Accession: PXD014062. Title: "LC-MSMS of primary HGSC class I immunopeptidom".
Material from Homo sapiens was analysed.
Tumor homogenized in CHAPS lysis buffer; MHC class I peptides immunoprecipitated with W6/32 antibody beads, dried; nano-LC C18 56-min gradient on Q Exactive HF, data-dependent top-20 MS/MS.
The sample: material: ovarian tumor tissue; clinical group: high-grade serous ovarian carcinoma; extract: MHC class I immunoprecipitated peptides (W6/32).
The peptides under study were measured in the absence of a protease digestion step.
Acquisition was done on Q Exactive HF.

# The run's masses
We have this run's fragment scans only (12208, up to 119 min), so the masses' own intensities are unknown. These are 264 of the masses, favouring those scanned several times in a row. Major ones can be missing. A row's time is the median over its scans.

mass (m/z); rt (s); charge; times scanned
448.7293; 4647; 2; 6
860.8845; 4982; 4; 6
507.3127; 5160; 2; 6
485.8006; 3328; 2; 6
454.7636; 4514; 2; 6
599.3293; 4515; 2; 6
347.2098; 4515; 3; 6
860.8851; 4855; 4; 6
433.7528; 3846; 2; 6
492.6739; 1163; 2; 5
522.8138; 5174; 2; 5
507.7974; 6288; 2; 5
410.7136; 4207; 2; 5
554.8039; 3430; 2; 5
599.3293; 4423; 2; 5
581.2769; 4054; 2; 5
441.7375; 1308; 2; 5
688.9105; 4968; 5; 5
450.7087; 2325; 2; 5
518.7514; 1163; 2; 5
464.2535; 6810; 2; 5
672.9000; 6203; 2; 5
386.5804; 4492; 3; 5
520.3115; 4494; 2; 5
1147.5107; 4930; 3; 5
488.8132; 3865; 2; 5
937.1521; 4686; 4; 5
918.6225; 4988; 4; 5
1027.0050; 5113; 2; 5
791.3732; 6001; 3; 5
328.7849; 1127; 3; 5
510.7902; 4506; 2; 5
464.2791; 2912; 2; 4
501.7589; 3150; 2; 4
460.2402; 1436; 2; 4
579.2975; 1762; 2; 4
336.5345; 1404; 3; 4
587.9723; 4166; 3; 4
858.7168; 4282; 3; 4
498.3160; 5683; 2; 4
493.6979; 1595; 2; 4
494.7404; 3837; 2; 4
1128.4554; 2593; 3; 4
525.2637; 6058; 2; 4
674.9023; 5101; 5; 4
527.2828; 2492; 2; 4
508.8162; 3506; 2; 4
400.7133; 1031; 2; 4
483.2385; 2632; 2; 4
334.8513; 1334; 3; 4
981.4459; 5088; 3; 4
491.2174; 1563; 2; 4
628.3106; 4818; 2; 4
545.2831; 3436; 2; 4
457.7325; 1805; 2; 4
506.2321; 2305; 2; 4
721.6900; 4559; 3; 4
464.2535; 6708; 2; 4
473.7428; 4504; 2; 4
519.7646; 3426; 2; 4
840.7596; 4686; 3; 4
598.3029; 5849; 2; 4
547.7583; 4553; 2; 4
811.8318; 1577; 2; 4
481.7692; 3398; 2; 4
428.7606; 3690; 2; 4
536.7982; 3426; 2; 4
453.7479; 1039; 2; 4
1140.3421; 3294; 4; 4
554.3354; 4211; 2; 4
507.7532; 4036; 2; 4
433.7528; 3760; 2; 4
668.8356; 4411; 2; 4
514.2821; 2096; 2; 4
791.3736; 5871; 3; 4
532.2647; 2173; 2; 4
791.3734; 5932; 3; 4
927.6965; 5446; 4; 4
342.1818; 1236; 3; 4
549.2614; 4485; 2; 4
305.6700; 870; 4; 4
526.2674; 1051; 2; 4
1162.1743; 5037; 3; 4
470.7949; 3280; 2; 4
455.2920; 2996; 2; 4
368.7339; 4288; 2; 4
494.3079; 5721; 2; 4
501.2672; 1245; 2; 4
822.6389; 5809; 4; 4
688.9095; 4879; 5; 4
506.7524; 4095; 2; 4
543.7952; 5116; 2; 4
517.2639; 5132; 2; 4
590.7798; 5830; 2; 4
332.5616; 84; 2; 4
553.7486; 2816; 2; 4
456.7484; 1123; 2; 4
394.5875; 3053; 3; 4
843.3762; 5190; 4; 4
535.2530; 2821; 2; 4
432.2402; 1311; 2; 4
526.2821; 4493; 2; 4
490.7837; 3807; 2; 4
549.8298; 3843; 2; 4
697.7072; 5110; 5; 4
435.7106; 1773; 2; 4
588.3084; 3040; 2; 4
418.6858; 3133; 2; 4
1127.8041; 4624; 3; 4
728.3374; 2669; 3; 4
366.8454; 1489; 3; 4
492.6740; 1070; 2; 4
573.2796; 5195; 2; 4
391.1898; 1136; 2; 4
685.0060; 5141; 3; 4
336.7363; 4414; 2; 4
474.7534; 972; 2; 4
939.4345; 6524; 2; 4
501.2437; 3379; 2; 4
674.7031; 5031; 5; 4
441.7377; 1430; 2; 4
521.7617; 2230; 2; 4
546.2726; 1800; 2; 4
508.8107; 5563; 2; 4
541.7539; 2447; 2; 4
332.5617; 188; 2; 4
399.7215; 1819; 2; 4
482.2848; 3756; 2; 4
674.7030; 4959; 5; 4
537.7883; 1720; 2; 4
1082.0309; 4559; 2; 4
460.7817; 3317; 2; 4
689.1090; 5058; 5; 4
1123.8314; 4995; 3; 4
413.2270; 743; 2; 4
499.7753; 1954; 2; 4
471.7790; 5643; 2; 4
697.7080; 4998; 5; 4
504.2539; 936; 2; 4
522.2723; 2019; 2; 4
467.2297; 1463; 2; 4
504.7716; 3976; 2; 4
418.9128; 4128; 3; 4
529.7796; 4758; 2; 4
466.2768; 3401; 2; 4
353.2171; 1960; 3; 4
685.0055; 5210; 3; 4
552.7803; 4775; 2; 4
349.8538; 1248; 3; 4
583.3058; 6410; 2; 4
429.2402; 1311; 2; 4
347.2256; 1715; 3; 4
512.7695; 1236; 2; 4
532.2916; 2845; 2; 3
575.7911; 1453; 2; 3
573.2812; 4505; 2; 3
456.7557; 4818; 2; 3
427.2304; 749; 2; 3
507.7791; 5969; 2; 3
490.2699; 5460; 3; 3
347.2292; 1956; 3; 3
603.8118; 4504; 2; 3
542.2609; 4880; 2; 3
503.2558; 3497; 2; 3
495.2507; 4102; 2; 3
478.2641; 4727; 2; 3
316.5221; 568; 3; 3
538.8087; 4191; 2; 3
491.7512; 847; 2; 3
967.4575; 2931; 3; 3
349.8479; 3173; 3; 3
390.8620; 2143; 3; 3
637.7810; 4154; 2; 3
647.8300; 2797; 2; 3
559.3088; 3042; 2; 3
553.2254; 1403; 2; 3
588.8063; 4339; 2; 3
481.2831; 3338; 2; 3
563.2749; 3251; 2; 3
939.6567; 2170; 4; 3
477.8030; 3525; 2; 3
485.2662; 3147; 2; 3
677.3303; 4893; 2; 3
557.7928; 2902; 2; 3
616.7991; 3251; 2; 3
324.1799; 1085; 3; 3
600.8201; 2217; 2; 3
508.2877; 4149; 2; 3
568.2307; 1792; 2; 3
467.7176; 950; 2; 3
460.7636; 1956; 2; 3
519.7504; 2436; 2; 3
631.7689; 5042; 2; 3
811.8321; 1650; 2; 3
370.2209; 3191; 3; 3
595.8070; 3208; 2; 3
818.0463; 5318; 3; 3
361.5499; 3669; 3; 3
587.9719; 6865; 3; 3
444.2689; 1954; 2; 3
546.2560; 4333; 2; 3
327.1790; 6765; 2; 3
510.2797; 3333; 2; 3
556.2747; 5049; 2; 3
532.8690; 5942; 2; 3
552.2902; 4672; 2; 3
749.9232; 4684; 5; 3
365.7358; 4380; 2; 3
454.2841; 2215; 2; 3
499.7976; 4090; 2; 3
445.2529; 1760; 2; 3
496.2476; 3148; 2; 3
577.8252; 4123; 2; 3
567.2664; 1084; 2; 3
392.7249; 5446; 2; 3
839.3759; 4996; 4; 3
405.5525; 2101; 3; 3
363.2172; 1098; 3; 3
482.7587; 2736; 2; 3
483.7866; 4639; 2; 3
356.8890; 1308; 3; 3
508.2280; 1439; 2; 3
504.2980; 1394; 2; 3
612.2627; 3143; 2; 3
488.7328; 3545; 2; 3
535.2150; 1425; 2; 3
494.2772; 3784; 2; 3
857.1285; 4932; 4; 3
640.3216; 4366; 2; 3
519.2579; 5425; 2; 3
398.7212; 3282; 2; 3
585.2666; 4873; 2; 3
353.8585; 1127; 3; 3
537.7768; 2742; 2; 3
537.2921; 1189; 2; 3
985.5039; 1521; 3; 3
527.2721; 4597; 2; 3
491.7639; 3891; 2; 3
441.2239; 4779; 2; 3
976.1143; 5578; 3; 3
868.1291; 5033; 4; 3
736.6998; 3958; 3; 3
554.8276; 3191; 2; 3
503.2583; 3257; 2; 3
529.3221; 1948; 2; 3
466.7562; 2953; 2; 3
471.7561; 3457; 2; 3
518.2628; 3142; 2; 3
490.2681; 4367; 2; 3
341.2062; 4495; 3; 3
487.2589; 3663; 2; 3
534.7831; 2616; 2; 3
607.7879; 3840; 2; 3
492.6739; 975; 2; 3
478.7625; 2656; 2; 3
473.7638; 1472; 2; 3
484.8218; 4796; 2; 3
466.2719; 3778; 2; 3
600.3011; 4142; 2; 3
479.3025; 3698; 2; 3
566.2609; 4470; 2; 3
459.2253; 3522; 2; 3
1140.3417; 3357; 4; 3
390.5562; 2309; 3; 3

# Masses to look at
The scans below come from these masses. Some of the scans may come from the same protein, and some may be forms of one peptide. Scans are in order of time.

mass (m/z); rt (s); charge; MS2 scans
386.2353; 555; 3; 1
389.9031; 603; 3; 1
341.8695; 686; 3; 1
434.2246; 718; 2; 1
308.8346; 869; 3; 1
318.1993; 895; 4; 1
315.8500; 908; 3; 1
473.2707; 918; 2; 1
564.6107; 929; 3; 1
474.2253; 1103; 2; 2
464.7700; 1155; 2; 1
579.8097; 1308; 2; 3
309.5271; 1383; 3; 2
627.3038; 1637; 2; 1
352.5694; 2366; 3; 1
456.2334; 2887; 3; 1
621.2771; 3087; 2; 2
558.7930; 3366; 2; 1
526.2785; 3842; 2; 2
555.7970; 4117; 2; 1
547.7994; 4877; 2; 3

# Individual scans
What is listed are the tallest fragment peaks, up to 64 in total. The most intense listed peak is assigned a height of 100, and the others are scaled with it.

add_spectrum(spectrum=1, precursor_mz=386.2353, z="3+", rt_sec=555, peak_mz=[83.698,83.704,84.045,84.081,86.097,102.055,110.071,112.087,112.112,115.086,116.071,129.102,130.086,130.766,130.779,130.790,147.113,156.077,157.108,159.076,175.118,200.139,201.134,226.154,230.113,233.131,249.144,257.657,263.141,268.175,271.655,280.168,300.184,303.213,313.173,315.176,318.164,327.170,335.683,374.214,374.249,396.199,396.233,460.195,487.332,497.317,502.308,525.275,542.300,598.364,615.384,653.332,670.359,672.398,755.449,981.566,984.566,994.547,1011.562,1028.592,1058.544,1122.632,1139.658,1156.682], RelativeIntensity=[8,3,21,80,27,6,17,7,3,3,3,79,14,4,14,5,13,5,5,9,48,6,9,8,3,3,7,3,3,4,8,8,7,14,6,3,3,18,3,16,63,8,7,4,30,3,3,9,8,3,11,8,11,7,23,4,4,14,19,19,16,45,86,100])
Candidate sequences:
* KRQEQIAKR: 99%
Explained peaks: y1 at 175.118; y2 at 303.213; y3 at 374.249; y4 at 487.332; y8 at 1028.592; b4 at 542.300; b4++ at 271.655; b5 at 670.359; b5++ at 335.683; y1-H2O at 157.108; y5-NH3 at 598.364; y8-NH3 at 1011.562; b2-NH3 at 268.175; b3-NH3 at 396.233; b4-NH3 at 525.275; b4-NH3++ at 263.141; b5-NH3 at 653.332; b5-NH3++ at 327.170; precursor at 1156.682; immonium E-H2O at 84.045; immonium K-NH3 at 84.081; immonium L/I at 86.097; immonium E at 102.055; immonium R-NH3 at 112.087

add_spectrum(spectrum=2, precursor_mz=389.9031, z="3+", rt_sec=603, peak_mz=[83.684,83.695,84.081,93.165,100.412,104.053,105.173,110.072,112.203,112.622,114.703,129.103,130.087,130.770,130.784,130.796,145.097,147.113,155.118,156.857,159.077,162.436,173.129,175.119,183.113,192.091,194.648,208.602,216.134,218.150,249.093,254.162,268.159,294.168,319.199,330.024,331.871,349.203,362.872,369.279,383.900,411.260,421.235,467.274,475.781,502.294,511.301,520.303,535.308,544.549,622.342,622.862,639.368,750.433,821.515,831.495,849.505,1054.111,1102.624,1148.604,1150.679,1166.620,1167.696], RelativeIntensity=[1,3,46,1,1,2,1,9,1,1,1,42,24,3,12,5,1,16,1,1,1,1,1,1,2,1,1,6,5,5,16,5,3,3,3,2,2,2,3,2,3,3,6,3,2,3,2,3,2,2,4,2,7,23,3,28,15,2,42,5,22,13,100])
Candidate sequences:
* HRLQSKVTAK: 99%
Explained peaks: y1 at 147.113; y2 at 218.150; y3 at 319.199; b2 at 294.168; b4 at 535.308; b4++ at 268.159; b5 at 622.342; b6 at 750.433; b7 at 849.505; b8++ at 475.781; b9++ at 511.301; y1-H2O at 129.103; y1-NH3 at 130.087; b7-H2O at 831.495; b8-NH3++ at 467.274; b9-H2O++ at 502.294; a7 at 821.515; precursor-H2O+++ at 383.900; precursor at 1167.696; immonium K-NH3 at 84.081; immonium H at 110.072

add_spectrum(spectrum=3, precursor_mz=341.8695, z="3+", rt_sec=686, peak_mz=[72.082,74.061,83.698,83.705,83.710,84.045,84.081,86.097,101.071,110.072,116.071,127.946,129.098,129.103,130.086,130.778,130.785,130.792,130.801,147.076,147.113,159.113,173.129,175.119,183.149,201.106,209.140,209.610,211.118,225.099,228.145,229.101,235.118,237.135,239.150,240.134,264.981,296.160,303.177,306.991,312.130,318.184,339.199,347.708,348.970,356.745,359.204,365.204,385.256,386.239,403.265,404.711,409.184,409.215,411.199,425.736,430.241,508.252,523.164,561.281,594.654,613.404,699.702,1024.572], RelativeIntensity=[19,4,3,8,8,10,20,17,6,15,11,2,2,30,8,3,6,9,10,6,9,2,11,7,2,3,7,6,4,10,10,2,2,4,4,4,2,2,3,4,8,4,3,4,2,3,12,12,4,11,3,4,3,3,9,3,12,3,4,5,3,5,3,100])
Candidate sequences:
* SSHVPIQKK: 98%
Explained peaks: y1 at 147.113; y1++ at 74.061; y3 at 403.265; y5 at 613.404; b3 at 312.130; b4 at 411.199; b5 at 508.252; y1-H2O at 129.103; y1-NH3 at 130.086; y3-H2O at 385.256; y3-NH3 at 386.239; b8-H2O++ at 430.241; a2 at 147.076; immonium V at 72.082; immonium Q-NH3 at 84.045; immonium K-NH3 at 84.081; immonium L/I at 86.097; immonium Q at 101.071; immonium H at 110.072

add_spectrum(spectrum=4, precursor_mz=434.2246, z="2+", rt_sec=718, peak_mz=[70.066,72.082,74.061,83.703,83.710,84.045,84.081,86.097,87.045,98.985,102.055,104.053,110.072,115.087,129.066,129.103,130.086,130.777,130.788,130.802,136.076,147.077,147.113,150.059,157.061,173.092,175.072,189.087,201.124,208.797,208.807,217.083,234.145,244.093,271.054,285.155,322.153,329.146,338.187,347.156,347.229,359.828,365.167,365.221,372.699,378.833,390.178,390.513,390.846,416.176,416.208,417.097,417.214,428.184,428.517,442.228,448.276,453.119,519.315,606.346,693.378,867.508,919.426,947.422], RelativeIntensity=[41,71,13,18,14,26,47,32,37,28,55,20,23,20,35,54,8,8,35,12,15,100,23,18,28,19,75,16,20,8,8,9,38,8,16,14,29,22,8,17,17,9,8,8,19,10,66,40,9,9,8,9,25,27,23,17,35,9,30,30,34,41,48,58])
Candidate sequences:
* SSSSATISK: 99%
Explained peaks: y1 at 147.113; y2 at 234.145; y3 at 347.229; y4 at 448.276; y5 at 519.315; y6 at 606.346; y7 at 693.378; b2 at 175.072; y1-H2O at 129.103; y1-NH3 at 130.086; y7-H2O++ at 338.187; b2-H2O at 157.061; b3-H2O at 244.093; a2 at 147.077; internal SSAT at 347.156; immonium T at 74.061; immonium K-NH3 at 84.081; immonium L/I at 86.097

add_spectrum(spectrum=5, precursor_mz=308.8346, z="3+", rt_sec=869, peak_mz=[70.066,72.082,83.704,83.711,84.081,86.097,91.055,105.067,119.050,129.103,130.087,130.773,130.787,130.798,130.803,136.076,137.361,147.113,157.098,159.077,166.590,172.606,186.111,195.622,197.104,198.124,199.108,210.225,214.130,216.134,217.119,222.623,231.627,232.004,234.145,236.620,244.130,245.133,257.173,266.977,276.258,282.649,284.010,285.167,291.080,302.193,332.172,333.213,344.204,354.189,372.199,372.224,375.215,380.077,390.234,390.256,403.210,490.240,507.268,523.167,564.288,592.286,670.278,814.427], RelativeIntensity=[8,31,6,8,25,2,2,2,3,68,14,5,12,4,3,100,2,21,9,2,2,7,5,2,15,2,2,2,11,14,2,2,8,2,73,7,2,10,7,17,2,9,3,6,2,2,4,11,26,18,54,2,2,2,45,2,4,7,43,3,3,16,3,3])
Candidate sequences:
* GRASYGVSK: 99%
Explained peaks: y1 at 147.113; y2 at 234.145; y3 at 333.213; y4 at 390.234; y4++ at 195.622; b2 at 214.130; b3 at 285.167; b4 at 372.199; b6 at 592.286; y1-H2O at 129.103; y1-NH3 at 130.087; y2-H2O at 216.134; y2-NH3 at 217.119; y4-H2O at 372.224; b2-NH3 at 197.104; b4-H2O at 354.189; a3 at 257.173; a4 at 344.204; a6 at 564.288; internal GV at 157.098; internal AS at 159.077; internal GVS at 244.130; immonium V at 72.082; immonium K-NH3 at 84.081; immonium Y at 136.076

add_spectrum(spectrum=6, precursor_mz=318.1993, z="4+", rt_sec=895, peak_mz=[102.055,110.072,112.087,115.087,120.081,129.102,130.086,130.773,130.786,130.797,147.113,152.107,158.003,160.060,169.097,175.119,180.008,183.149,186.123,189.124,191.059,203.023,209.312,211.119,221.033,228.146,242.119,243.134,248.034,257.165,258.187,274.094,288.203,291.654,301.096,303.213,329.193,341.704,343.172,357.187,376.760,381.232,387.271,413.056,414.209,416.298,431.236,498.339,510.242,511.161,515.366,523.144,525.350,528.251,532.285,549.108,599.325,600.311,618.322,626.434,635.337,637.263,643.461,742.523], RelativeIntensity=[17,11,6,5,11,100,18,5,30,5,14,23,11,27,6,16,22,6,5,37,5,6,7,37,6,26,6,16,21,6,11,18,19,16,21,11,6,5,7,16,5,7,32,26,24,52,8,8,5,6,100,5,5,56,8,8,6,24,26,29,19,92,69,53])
Candidate sequences:
* AREGNVKVLRK: 99%
Explained peaks: y1 at 147.113; y2 at 303.213; y3 at 416.298; y4 at 515.366; y4++ at 258.187; y5 at 643.461; y6 at 742.523; b2 at 228.146; b3 at 357.187; b4 at 414.209; b5 at 528.251; y1-H2O at 129.102; y1-NH3 at 130.086; y4-NH3 at 498.339; y5-NH3 at 626.434; b2-NH3 at 211.119; b5-H2O at 510.242; a3 at 329.193; internal REG at 343.172; immonium E at 102.055; immonium R-NH3 at 112.087

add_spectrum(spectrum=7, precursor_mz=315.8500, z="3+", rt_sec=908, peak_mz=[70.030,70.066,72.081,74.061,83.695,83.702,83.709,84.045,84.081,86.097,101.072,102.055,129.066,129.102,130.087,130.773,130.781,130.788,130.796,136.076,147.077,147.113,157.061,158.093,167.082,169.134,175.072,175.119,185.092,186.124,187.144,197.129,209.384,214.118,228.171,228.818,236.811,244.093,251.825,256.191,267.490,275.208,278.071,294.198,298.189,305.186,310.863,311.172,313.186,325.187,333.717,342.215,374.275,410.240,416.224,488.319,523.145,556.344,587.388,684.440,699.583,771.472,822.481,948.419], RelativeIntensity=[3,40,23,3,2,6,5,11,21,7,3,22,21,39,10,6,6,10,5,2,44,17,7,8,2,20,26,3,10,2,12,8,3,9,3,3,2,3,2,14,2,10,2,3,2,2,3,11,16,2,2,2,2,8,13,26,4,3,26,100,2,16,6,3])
Candidate sequences:
* SSSPVNVKK: 99%
Explained peaks: y1 at 147.113; y1++ at 74.061; y2 at 275.208; y3 at 374.275; y4 at 488.319; y5 at 587.388; y5++ at 294.198; y6 at 684.440; y6+++ at 228.818; y7 at 771.472; b2 at 175.072; y1-H2O at 129.102; y1-NH3 at 130.087; b2-H2O at 157.061; b3-H2O at 244.093; a2 at 147.077; internal SP-H2O at 167.082; internal PV-CO at 169.134; internal SP at 185.092; internal VN-CO at 186.124; internal PV at 197.129; internal VN at 214.118; internal VK at 228.171; internal PVN at 311.172; internal VNV at 313.186; internal NVK at 342.215; internal PVNV at 410.240; immonium P at 70.066; immonium V at 72.081; immonium K-NH3 at 84.081

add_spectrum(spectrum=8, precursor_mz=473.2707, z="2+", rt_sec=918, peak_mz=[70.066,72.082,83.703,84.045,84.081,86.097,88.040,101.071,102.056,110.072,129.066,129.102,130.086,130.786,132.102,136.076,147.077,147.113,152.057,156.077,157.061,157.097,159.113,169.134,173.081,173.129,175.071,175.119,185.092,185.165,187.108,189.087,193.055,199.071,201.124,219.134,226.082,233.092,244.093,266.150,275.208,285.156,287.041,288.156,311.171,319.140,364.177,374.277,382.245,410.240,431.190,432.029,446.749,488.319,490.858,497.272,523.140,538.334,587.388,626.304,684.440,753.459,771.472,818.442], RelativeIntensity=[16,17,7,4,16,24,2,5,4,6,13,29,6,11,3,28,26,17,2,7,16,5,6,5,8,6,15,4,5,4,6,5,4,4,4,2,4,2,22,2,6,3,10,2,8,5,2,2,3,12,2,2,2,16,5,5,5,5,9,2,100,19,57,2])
Same neutral mass as scan 7, in a different charge state and at about the same time. Recurring here: scan 7's b2, y1, y2, y3, y4, y5, y6 and y7.
Candidate sequences:
* SSSPVNVKK: 99%
Explained peaks: y1 at 147.113; y2 at 275.208; y3 at 374.277; y4 at 488.319; y5 at 587.388; y6 at 684.440; y7 at 771.472; b2 at 175.071; y1-H2O at 129.102; y1-NH3 at 130.086; y7-H2O at 753.459; b2-H2O at 157.061; b3-H2O at 244.093; a2 at 147.077; internal SP-CO at 157.097; internal SP at 185.092; internal PVN at 311.171; internal PVNV at 410.240; internal PVNVK at 538.334; immonium P at 70.066; immonium V at 72.082; immonium K-NH3 at 84.081

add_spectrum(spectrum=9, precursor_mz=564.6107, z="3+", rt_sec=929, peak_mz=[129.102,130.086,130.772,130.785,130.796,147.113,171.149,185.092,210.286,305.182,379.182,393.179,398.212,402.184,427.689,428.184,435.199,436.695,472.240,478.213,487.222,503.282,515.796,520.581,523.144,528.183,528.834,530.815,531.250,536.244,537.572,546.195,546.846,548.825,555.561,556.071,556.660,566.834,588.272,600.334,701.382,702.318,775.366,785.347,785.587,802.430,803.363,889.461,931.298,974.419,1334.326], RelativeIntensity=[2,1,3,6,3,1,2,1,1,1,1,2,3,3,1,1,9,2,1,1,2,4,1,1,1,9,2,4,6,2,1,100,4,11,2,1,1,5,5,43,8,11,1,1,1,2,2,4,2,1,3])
Candidate sequences:
* RSATDGNTSTTPPTSAK: 99%
Explained peaks: y1 at 147.113; y3 at 305.182; y5 at 503.282; y6 at 600.334; y7 at 701.382; y8 at 802.430; y9 at 889.461; b5 at 531.250; b6 at 588.272; b7 at 702.318; b8 at 803.363; b8++ at 402.184; y1-H2O at 129.102; y1-NH3 at 130.086; b4-H2O at 398.212; b8-H2O at 785.347; b8-H2O++ at 393.179; b9-H2O++ at 436.695; b10-NH3 at 974.419; b10-H2O++ at 487.222; a8 at 775.366

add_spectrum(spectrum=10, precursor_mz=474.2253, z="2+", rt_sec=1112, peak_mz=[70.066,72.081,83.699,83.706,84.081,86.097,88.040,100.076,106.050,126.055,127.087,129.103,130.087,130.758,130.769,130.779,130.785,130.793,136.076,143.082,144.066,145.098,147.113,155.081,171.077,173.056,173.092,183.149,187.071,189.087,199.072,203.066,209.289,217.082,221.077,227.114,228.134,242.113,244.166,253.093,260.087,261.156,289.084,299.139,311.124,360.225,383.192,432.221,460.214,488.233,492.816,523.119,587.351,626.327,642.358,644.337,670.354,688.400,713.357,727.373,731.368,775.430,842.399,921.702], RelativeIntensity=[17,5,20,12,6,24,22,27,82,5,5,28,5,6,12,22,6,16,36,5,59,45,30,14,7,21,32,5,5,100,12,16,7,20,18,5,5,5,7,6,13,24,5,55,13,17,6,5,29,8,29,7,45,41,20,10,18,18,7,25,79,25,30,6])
Candidate sequences:
* DTSRPLGDS: 99%
Explained peaks: y1 at 106.050; y2 at 221.077; y5 at 488.233; y6 at 644.337; y7 at 731.368; b2 at 217.082; b4 at 460.214; b6 at 670.354; b7 at 727.373; b8 at 842.399; y2-H2O at 203.066; y3-H2O at 260.087; y6-H2O at 626.327; y7-H2O at 713.357; b2-H2O at 199.072; a1 at 88.040; a2 at 189.087; a4 at 432.221; a6 at 642.358; internal GD at 173.056; internal PLGD at 383.192; immonium P at 70.066; immonium L/I at 86.097
Probably mixed in: ATSTGGIVNK (2+), giving y1 at 147.113; b2 at 173.092; y2 at 261.156; y3 at 360.225; y6 at 587.351; y7 at 688.400; y8 at 775.430

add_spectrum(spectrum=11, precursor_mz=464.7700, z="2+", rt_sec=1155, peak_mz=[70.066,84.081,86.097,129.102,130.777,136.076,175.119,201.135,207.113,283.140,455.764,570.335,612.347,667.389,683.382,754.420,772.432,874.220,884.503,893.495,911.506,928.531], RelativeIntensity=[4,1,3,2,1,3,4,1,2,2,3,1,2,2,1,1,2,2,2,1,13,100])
Candidate sequences:
* RTGSPLAAR: 85%
Explained peaks: y1 at 175.119; y8 at 772.432; b6 at 612.347; b7 at 683.382; b8 at 754.420; precursor-H2O++ at 455.764; precursor at 928.531; immonium P at 70.066; immonium L/I at 86.097

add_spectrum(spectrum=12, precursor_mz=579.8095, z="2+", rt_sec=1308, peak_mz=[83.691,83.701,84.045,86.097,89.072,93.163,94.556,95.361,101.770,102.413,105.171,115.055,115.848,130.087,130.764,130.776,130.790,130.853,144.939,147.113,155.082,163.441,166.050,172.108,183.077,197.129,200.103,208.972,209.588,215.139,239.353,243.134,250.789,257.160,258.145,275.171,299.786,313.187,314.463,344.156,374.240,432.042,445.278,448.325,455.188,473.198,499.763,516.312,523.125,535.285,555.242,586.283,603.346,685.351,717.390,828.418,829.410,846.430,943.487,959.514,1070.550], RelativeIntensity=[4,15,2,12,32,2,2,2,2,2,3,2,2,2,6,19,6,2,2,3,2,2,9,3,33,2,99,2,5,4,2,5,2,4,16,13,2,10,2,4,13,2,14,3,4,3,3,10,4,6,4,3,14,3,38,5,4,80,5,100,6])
Candidate sequences:
* AQIENSAAVQK: 99%
Explained peaks: y1 at 147.113; y2 at 275.171; y3 at 374.240; y4 at 445.278; y5 at 516.312; y6 at 603.346; y7 at 717.390; y8 at 846.430; y9 at 959.514; b2 at 200.103; b3 at 313.187; y1-NH3 at 130.087; y2-H2O at 257.160; y2-NH3 at 258.145; y8-H2O at 828.418; y8-NH3 at 829.410; y10-NH3 at 1070.550; y10-H2O++ at 535.285; b2-NH3 at 183.077; a2 at 172.108; internal IE-CO at 215.139; internal IE at 243.134; internal NSAA at 344.156; immonium E-H2O at 84.045; immonium L/I at 86.097

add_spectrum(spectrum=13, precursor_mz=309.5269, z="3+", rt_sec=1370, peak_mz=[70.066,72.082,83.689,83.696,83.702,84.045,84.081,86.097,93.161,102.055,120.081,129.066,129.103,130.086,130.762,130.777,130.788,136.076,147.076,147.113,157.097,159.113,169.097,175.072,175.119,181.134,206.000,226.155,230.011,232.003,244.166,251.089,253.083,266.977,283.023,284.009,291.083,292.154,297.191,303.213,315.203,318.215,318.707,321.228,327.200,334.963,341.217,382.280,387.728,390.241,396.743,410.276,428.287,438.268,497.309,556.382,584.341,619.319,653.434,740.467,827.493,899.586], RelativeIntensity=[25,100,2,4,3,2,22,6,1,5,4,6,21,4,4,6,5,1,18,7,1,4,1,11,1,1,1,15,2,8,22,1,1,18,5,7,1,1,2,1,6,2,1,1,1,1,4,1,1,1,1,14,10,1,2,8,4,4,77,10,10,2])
Candidate sequences:
* VSSPKLAPK: 99%
Explained peaks: y1 at 147.113; y2 at 244.166; y3 at 315.203; y4 at 428.287; y5 at 556.382; y6 at 653.434; y7 at 740.467; y8 at 827.493; y1-H2O at 129.103; y1-NH3 at 130.086; y2-H2O at 226.155; y3-H2O at 297.191; y4-H2O at 410.276; y6-NH3++ at 318.707; b2-H2O at 169.097; a2 at 159.113; internal SS-CO at 147.076; internal SS at 175.072; immonium P at 70.066; immonium V at 72.082; immonium K-NH3 at 84.081; immonium L/I at 86.097

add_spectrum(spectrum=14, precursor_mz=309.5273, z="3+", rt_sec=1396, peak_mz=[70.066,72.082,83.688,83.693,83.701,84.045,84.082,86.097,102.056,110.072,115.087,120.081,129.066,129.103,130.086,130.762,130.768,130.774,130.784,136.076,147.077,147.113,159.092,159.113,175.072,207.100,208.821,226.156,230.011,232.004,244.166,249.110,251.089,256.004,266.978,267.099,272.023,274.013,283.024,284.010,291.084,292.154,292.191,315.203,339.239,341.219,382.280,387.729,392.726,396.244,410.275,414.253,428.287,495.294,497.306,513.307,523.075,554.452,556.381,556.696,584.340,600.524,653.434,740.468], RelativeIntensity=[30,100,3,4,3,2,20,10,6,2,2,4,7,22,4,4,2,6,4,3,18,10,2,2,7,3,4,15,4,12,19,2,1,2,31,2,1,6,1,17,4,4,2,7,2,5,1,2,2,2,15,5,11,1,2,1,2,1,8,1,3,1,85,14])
Same precursor as scan 13 and at about the same time. Shared peaks include that scan's y1, y2, y3, y4, y5, y6 and y7.
Candidate sequences:
* VSSPKLAPK: 99%
Explained peaks: y1 at 147.113; y2 at 244.166; y3 at 315.203; y4 at 428.287; y5 at 556.381; y6 at 653.434; y7 at 740.468; y8++ at 414.253; y1-H2O at 129.103; y1-NH3 at 130.086; y2-H2O at 226.156; y4-H2O at 410.275; a2 at 159.113; internal SS-CO at 147.077; internal SS at 175.072; internal PKL at 339.239; immonium P at 70.066; immonium V at 72.082; immonium K-NH3 at 84.082; immonium L/I at 86.097

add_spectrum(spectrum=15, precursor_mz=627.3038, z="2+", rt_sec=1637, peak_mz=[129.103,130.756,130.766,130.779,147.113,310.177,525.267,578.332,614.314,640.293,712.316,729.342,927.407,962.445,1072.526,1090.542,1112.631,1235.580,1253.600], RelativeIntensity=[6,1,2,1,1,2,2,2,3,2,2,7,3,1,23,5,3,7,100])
Candidate sequences:
* RRWDDSQKY: 99%
Explained peaks: y2 at 310.177; y4 at 525.267; y5 at 640.293; b4 at 614.314; b5 at 729.342; b8 at 1072.526; b5-NH3 at 712.316; b7-NH3 at 927.407; precursor at 1253.600

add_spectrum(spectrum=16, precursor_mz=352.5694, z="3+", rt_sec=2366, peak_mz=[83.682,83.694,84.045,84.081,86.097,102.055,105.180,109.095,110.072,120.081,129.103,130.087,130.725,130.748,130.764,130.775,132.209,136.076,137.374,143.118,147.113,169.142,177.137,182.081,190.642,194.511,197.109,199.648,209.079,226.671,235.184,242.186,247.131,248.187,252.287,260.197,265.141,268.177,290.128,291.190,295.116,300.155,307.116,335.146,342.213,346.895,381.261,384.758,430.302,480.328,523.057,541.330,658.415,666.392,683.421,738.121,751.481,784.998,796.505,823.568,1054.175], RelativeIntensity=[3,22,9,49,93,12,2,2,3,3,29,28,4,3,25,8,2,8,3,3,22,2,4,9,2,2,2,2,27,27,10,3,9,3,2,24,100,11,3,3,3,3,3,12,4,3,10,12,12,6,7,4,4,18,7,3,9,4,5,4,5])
Candidate sequences:
* KRIVEGILK: 99%
Explained peaks: y1 at 147.113; y2 at 260.197; y4 at 430.302; y6 at 658.415; b3++ at 199.648; b6 at 683.421; b6++ at 342.213; b7 at 796.505; y1-H2O at 129.103; y1-NH3 at 130.087; y2-H2O at 242.186; y5-H2O at 541.330; b2-NH3 at 268.177; b3-NH3 at 381.261; b3-H2O++ at 190.642; b4-NH3 at 480.328; b6-NH3 at 666.392; precursor-NH3+++ at 346.895; internal EGI at 300.155; immonium E-H2O at 84.045; immonium K-NH3 at 84.081; immonium L/I at 86.097; immonium E at 102.055

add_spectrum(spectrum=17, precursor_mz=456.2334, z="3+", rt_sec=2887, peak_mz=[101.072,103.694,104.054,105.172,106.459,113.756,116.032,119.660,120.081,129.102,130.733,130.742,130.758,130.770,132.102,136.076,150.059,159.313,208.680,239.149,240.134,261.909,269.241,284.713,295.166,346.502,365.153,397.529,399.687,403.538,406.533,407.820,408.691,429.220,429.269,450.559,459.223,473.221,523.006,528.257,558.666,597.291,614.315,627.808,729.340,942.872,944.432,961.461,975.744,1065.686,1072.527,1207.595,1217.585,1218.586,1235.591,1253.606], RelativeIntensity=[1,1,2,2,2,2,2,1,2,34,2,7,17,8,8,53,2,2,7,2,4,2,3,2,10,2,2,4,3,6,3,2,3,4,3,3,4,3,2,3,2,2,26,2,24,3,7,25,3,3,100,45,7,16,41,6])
Relative to scan 15, this peptide measures about 113.09 Da heavier. Recurring here: scan 15's b4, b5 and b8.
Candidate sequences:
* RRWDDSQKYL: 99%
Explained peaks: y1 at 132.102; y2 at 295.166; b4 at 614.315; b5 at 729.340; b6++ at 408.691; b7 at 944.432; b8 at 1072.527; b9 at 1235.591; b4-NH3 at 597.291; b6-H2O++ at 399.687; b8-NH3++ at 528.257; b9-H2O at 1217.585; a9 at 1207.595; precursor-NH3+++ at 450.559; immonium Q at 101.072; immonium Y at 136.076

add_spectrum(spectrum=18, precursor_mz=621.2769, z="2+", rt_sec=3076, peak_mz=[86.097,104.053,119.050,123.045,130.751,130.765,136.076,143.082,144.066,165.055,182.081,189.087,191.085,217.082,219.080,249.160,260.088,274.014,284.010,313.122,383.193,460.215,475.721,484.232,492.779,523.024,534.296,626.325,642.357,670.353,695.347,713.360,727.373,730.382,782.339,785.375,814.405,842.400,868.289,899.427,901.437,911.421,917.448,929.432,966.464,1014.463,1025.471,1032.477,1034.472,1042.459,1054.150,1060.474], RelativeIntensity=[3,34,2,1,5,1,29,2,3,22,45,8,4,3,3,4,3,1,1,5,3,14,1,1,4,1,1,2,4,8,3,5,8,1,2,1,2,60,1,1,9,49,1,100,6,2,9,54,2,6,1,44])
Compared with scan 10, this peptide measures about 294.10 Da heavier. Recurring here: that scan's b2, b4, b6, b7 and b8. Moved by the same mass: that scan's y5 to 782.339 (y7 here), y7 to 1025.471 (y9 here).
Candidate sequences:
* DTSRPLGDSMY: 99%
Explained peaks: y1 at 182.081; y2 at 313.122; y7 at 782.339; y9 at 1025.471; b2 at 217.082; b4 at 460.215; b6 at 670.353; b7 at 727.373; b8 at 842.400; b9 at 929.432; b10 at 1060.474; b9-H2O at 911.421; b10-H2O at 1042.459; a2 at 189.087; a6 at 642.357; a8 at 814.405; a9 at 901.437; a10 at 1032.477; internal SM-CO at 191.085; internal SM at 219.080; internal GDS at 260.088; internal PLGD at 383.193; immonium L/I at 86.097; immonium M at 104.053; immonium Y at 136.076

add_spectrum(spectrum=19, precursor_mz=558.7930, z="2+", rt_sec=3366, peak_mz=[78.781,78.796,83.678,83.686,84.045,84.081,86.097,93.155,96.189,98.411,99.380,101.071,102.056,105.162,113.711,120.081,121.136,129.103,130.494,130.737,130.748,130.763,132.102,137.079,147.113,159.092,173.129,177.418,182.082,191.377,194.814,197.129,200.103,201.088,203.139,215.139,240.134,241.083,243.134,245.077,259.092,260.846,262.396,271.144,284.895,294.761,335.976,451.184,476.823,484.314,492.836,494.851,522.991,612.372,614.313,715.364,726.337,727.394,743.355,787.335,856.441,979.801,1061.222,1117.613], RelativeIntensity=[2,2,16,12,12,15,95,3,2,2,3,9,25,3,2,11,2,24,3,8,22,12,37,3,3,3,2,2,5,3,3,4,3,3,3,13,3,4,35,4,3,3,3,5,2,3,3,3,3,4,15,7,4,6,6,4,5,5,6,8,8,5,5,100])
Candidate sequences:
* LEKLQDEEL: 99%
Explained peaks: y1 at 132.102; b2 at 243.134; b4 at 484.314; b5 at 612.372; b6 at 727.394; b7 at 856.441; a2 at 215.139; immonium E-H2O at 84.045; immonium K-NH3 at 84.081; immonium L/I at 86.097; immonium Q at 101.071; immonium E at 102.056

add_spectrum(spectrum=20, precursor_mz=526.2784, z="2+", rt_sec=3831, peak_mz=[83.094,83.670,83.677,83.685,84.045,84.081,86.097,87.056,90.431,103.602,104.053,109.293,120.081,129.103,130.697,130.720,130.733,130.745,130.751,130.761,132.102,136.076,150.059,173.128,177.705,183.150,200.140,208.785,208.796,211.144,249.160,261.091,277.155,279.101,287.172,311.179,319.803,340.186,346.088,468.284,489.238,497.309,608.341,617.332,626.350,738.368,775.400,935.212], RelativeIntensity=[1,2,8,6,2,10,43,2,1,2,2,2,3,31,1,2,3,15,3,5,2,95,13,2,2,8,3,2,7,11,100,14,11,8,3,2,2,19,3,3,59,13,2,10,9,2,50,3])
Candidate sequences:
* YISAKPLEM: 99%
Explained peaks: y1 at 150.059; y2 at 279.101; y4 at 489.238; y5 at 617.332; y7 at 775.400; b2 at 277.155; y2-H2O at 261.091; a2 at 249.160; internal PL-CO at 183.150; internal AK at 200.140; internal PL at 211.144; internal SAK at 287.172; internal PLE at 340.186; internal KPLE at 468.284; immonium E-H2O at 84.045; immonium K-NH3 at 84.081; immonium L/I at 86.097; immonium M at 104.053; immonium Y at 136.076

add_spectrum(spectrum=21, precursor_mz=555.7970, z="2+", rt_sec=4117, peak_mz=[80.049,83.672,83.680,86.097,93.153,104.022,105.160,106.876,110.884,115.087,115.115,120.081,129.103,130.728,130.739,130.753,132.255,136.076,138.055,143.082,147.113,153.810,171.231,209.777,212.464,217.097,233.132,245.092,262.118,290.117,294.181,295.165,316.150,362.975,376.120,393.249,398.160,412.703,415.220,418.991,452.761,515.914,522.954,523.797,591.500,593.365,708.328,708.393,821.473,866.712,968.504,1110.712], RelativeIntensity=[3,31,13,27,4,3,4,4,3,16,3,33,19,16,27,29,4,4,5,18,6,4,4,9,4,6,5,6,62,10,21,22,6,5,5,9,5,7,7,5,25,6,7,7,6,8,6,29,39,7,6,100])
Candidate sequences:
* AAM(ox)LDTVVFK: 99%
Explained peaks: y1 at 147.113; y2 at 294.181; y3 at 393.249; y5 at 593.365; y6 at 708.393; y7 at 821.473; y8 at 968.504; b2 at 143.082; b3 at 290.117; y1-H2O at 129.103; a2 at 115.087; a3 at 262.118; precursor-CH4SO++ at 523.797; internal DTV at 316.150; internal DTVV at 415.220; immonium L/I at 86.097; immonium F at 120.081

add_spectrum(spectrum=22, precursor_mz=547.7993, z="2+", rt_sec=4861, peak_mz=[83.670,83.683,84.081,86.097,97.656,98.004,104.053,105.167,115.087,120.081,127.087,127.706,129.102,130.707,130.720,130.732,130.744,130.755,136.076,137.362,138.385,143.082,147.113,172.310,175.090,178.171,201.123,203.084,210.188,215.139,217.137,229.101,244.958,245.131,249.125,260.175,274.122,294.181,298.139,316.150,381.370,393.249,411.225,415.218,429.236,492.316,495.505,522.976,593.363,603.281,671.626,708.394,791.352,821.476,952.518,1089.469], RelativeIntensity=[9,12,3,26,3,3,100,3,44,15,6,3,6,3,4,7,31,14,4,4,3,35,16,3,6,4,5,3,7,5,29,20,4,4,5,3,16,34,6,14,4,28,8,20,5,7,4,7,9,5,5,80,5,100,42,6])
Against scan 21, this peptide measures about 16.00 Da lighter. Recurring here: scan 21's b2, y1, y2, y3, y5, y6 and y7. Moved by the same mass: that scan's b3 to 274.122, y8 to 952.518.
Candidate sequences:
* AAMLDTVVFK: 99%
Explained peaks: y1 at 147.113; y2 at 294.181; y3 at 393.249; y4 at 492.316; y5 at 593.363; y6 at 708.394; y7 at 821.476; y8 at 952.518; b2 at 143.082; b3 at 274.122; b6 at 603.281; y1-H2O at 129.102; a2 at 115.087; internal AM-CO at 175.090; internal TV at 201.123; internal AM at 203.084; internal ML-CO at 217.137; internal ML at 245.131; internal DTV-H2O at 298.139; internal DTV at 316.150; internal DTVV at 415.218; internal LDTV at 429.236; immonium K-NH3 at 84.081; immonium L/I at 86.097; immonium M at 104.053; immonium F at 120.081

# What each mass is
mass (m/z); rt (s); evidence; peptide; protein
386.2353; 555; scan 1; KRQEQIAKR; RPS6
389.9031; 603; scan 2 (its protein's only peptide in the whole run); HRLQSKVTAK; ASS1 (rests on one peptide)
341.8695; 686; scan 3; SSHVPIQKK; CUL4B
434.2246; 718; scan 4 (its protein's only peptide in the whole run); SSSSATISK; HOXD3 (rests on one peptide)
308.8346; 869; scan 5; GRASYGVSK; HNRNPU
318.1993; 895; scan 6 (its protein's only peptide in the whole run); AREGNVKVLRK; ASB3 (rests on one peptide)
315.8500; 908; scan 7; SSSPVNVKK; HNRNPU
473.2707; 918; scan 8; SSSPVNVKK; HNRNPU
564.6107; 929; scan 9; RSATDGNTSTTPPTSAK; CUL4B
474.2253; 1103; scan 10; DTSRPLGDS; NBR1
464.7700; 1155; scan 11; RTGSPLAAR; IFIH1
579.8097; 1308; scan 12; AQIENSAAVQK; GBP1 (or a close relative)
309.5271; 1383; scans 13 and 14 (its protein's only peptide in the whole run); VSSPKLAPK; ZC3H11A (or a close relative) (rests on one peptide)
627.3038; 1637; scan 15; RRWDDSQKY; CDC37
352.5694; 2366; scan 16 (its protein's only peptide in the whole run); KRIVEGILK; ELOB (rests on one peptide)
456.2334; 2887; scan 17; RRWDDSQKYL; CDC37
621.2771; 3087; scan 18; DTSRPLGDSMY; NBR1
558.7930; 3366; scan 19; LEKLQDEEL; GBP1 (or a close relative)
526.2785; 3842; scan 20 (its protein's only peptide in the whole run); YISAKPLEM; STARD7 (rests on one peptide)
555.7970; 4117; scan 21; AAM(ox)LDTVVFK; PSMD14
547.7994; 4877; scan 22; AAMLDTVVFK; PSMD14

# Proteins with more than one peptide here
- Scans 3 and 9: 2 peptides of Cullin-4B (CUL4B, Q13620). These scans cover residues 39-55 and 110-118 of its 913 residues.
- Scans 5, 7 and 8: 2 peptides of Heterogeneous nuclear ribonucleoprotein U (HNRNPU, Q00839). These scans cover residues 2-10 and 323-331 of its 825 residues.
- Scans 10 and 18: 2 peptides of Next to BRCA1 gene 1 protein (NBR1, Q14596). These scans cover residues 741-751 of its 966 residues.
- Scans 12 and 19: 2 peptides of Guanylate-binding protein 1 (GBP1, P32455). These scans cover residues 250-258 and 320-330 of its 592 residues. Each could also come from a close relative.
- Scans 15 and 17: 2 peptides of Hsp90 co-chaperone Cdc37 (CDC37, Q16543). These scans cover residues 166-175 of its 378 residues.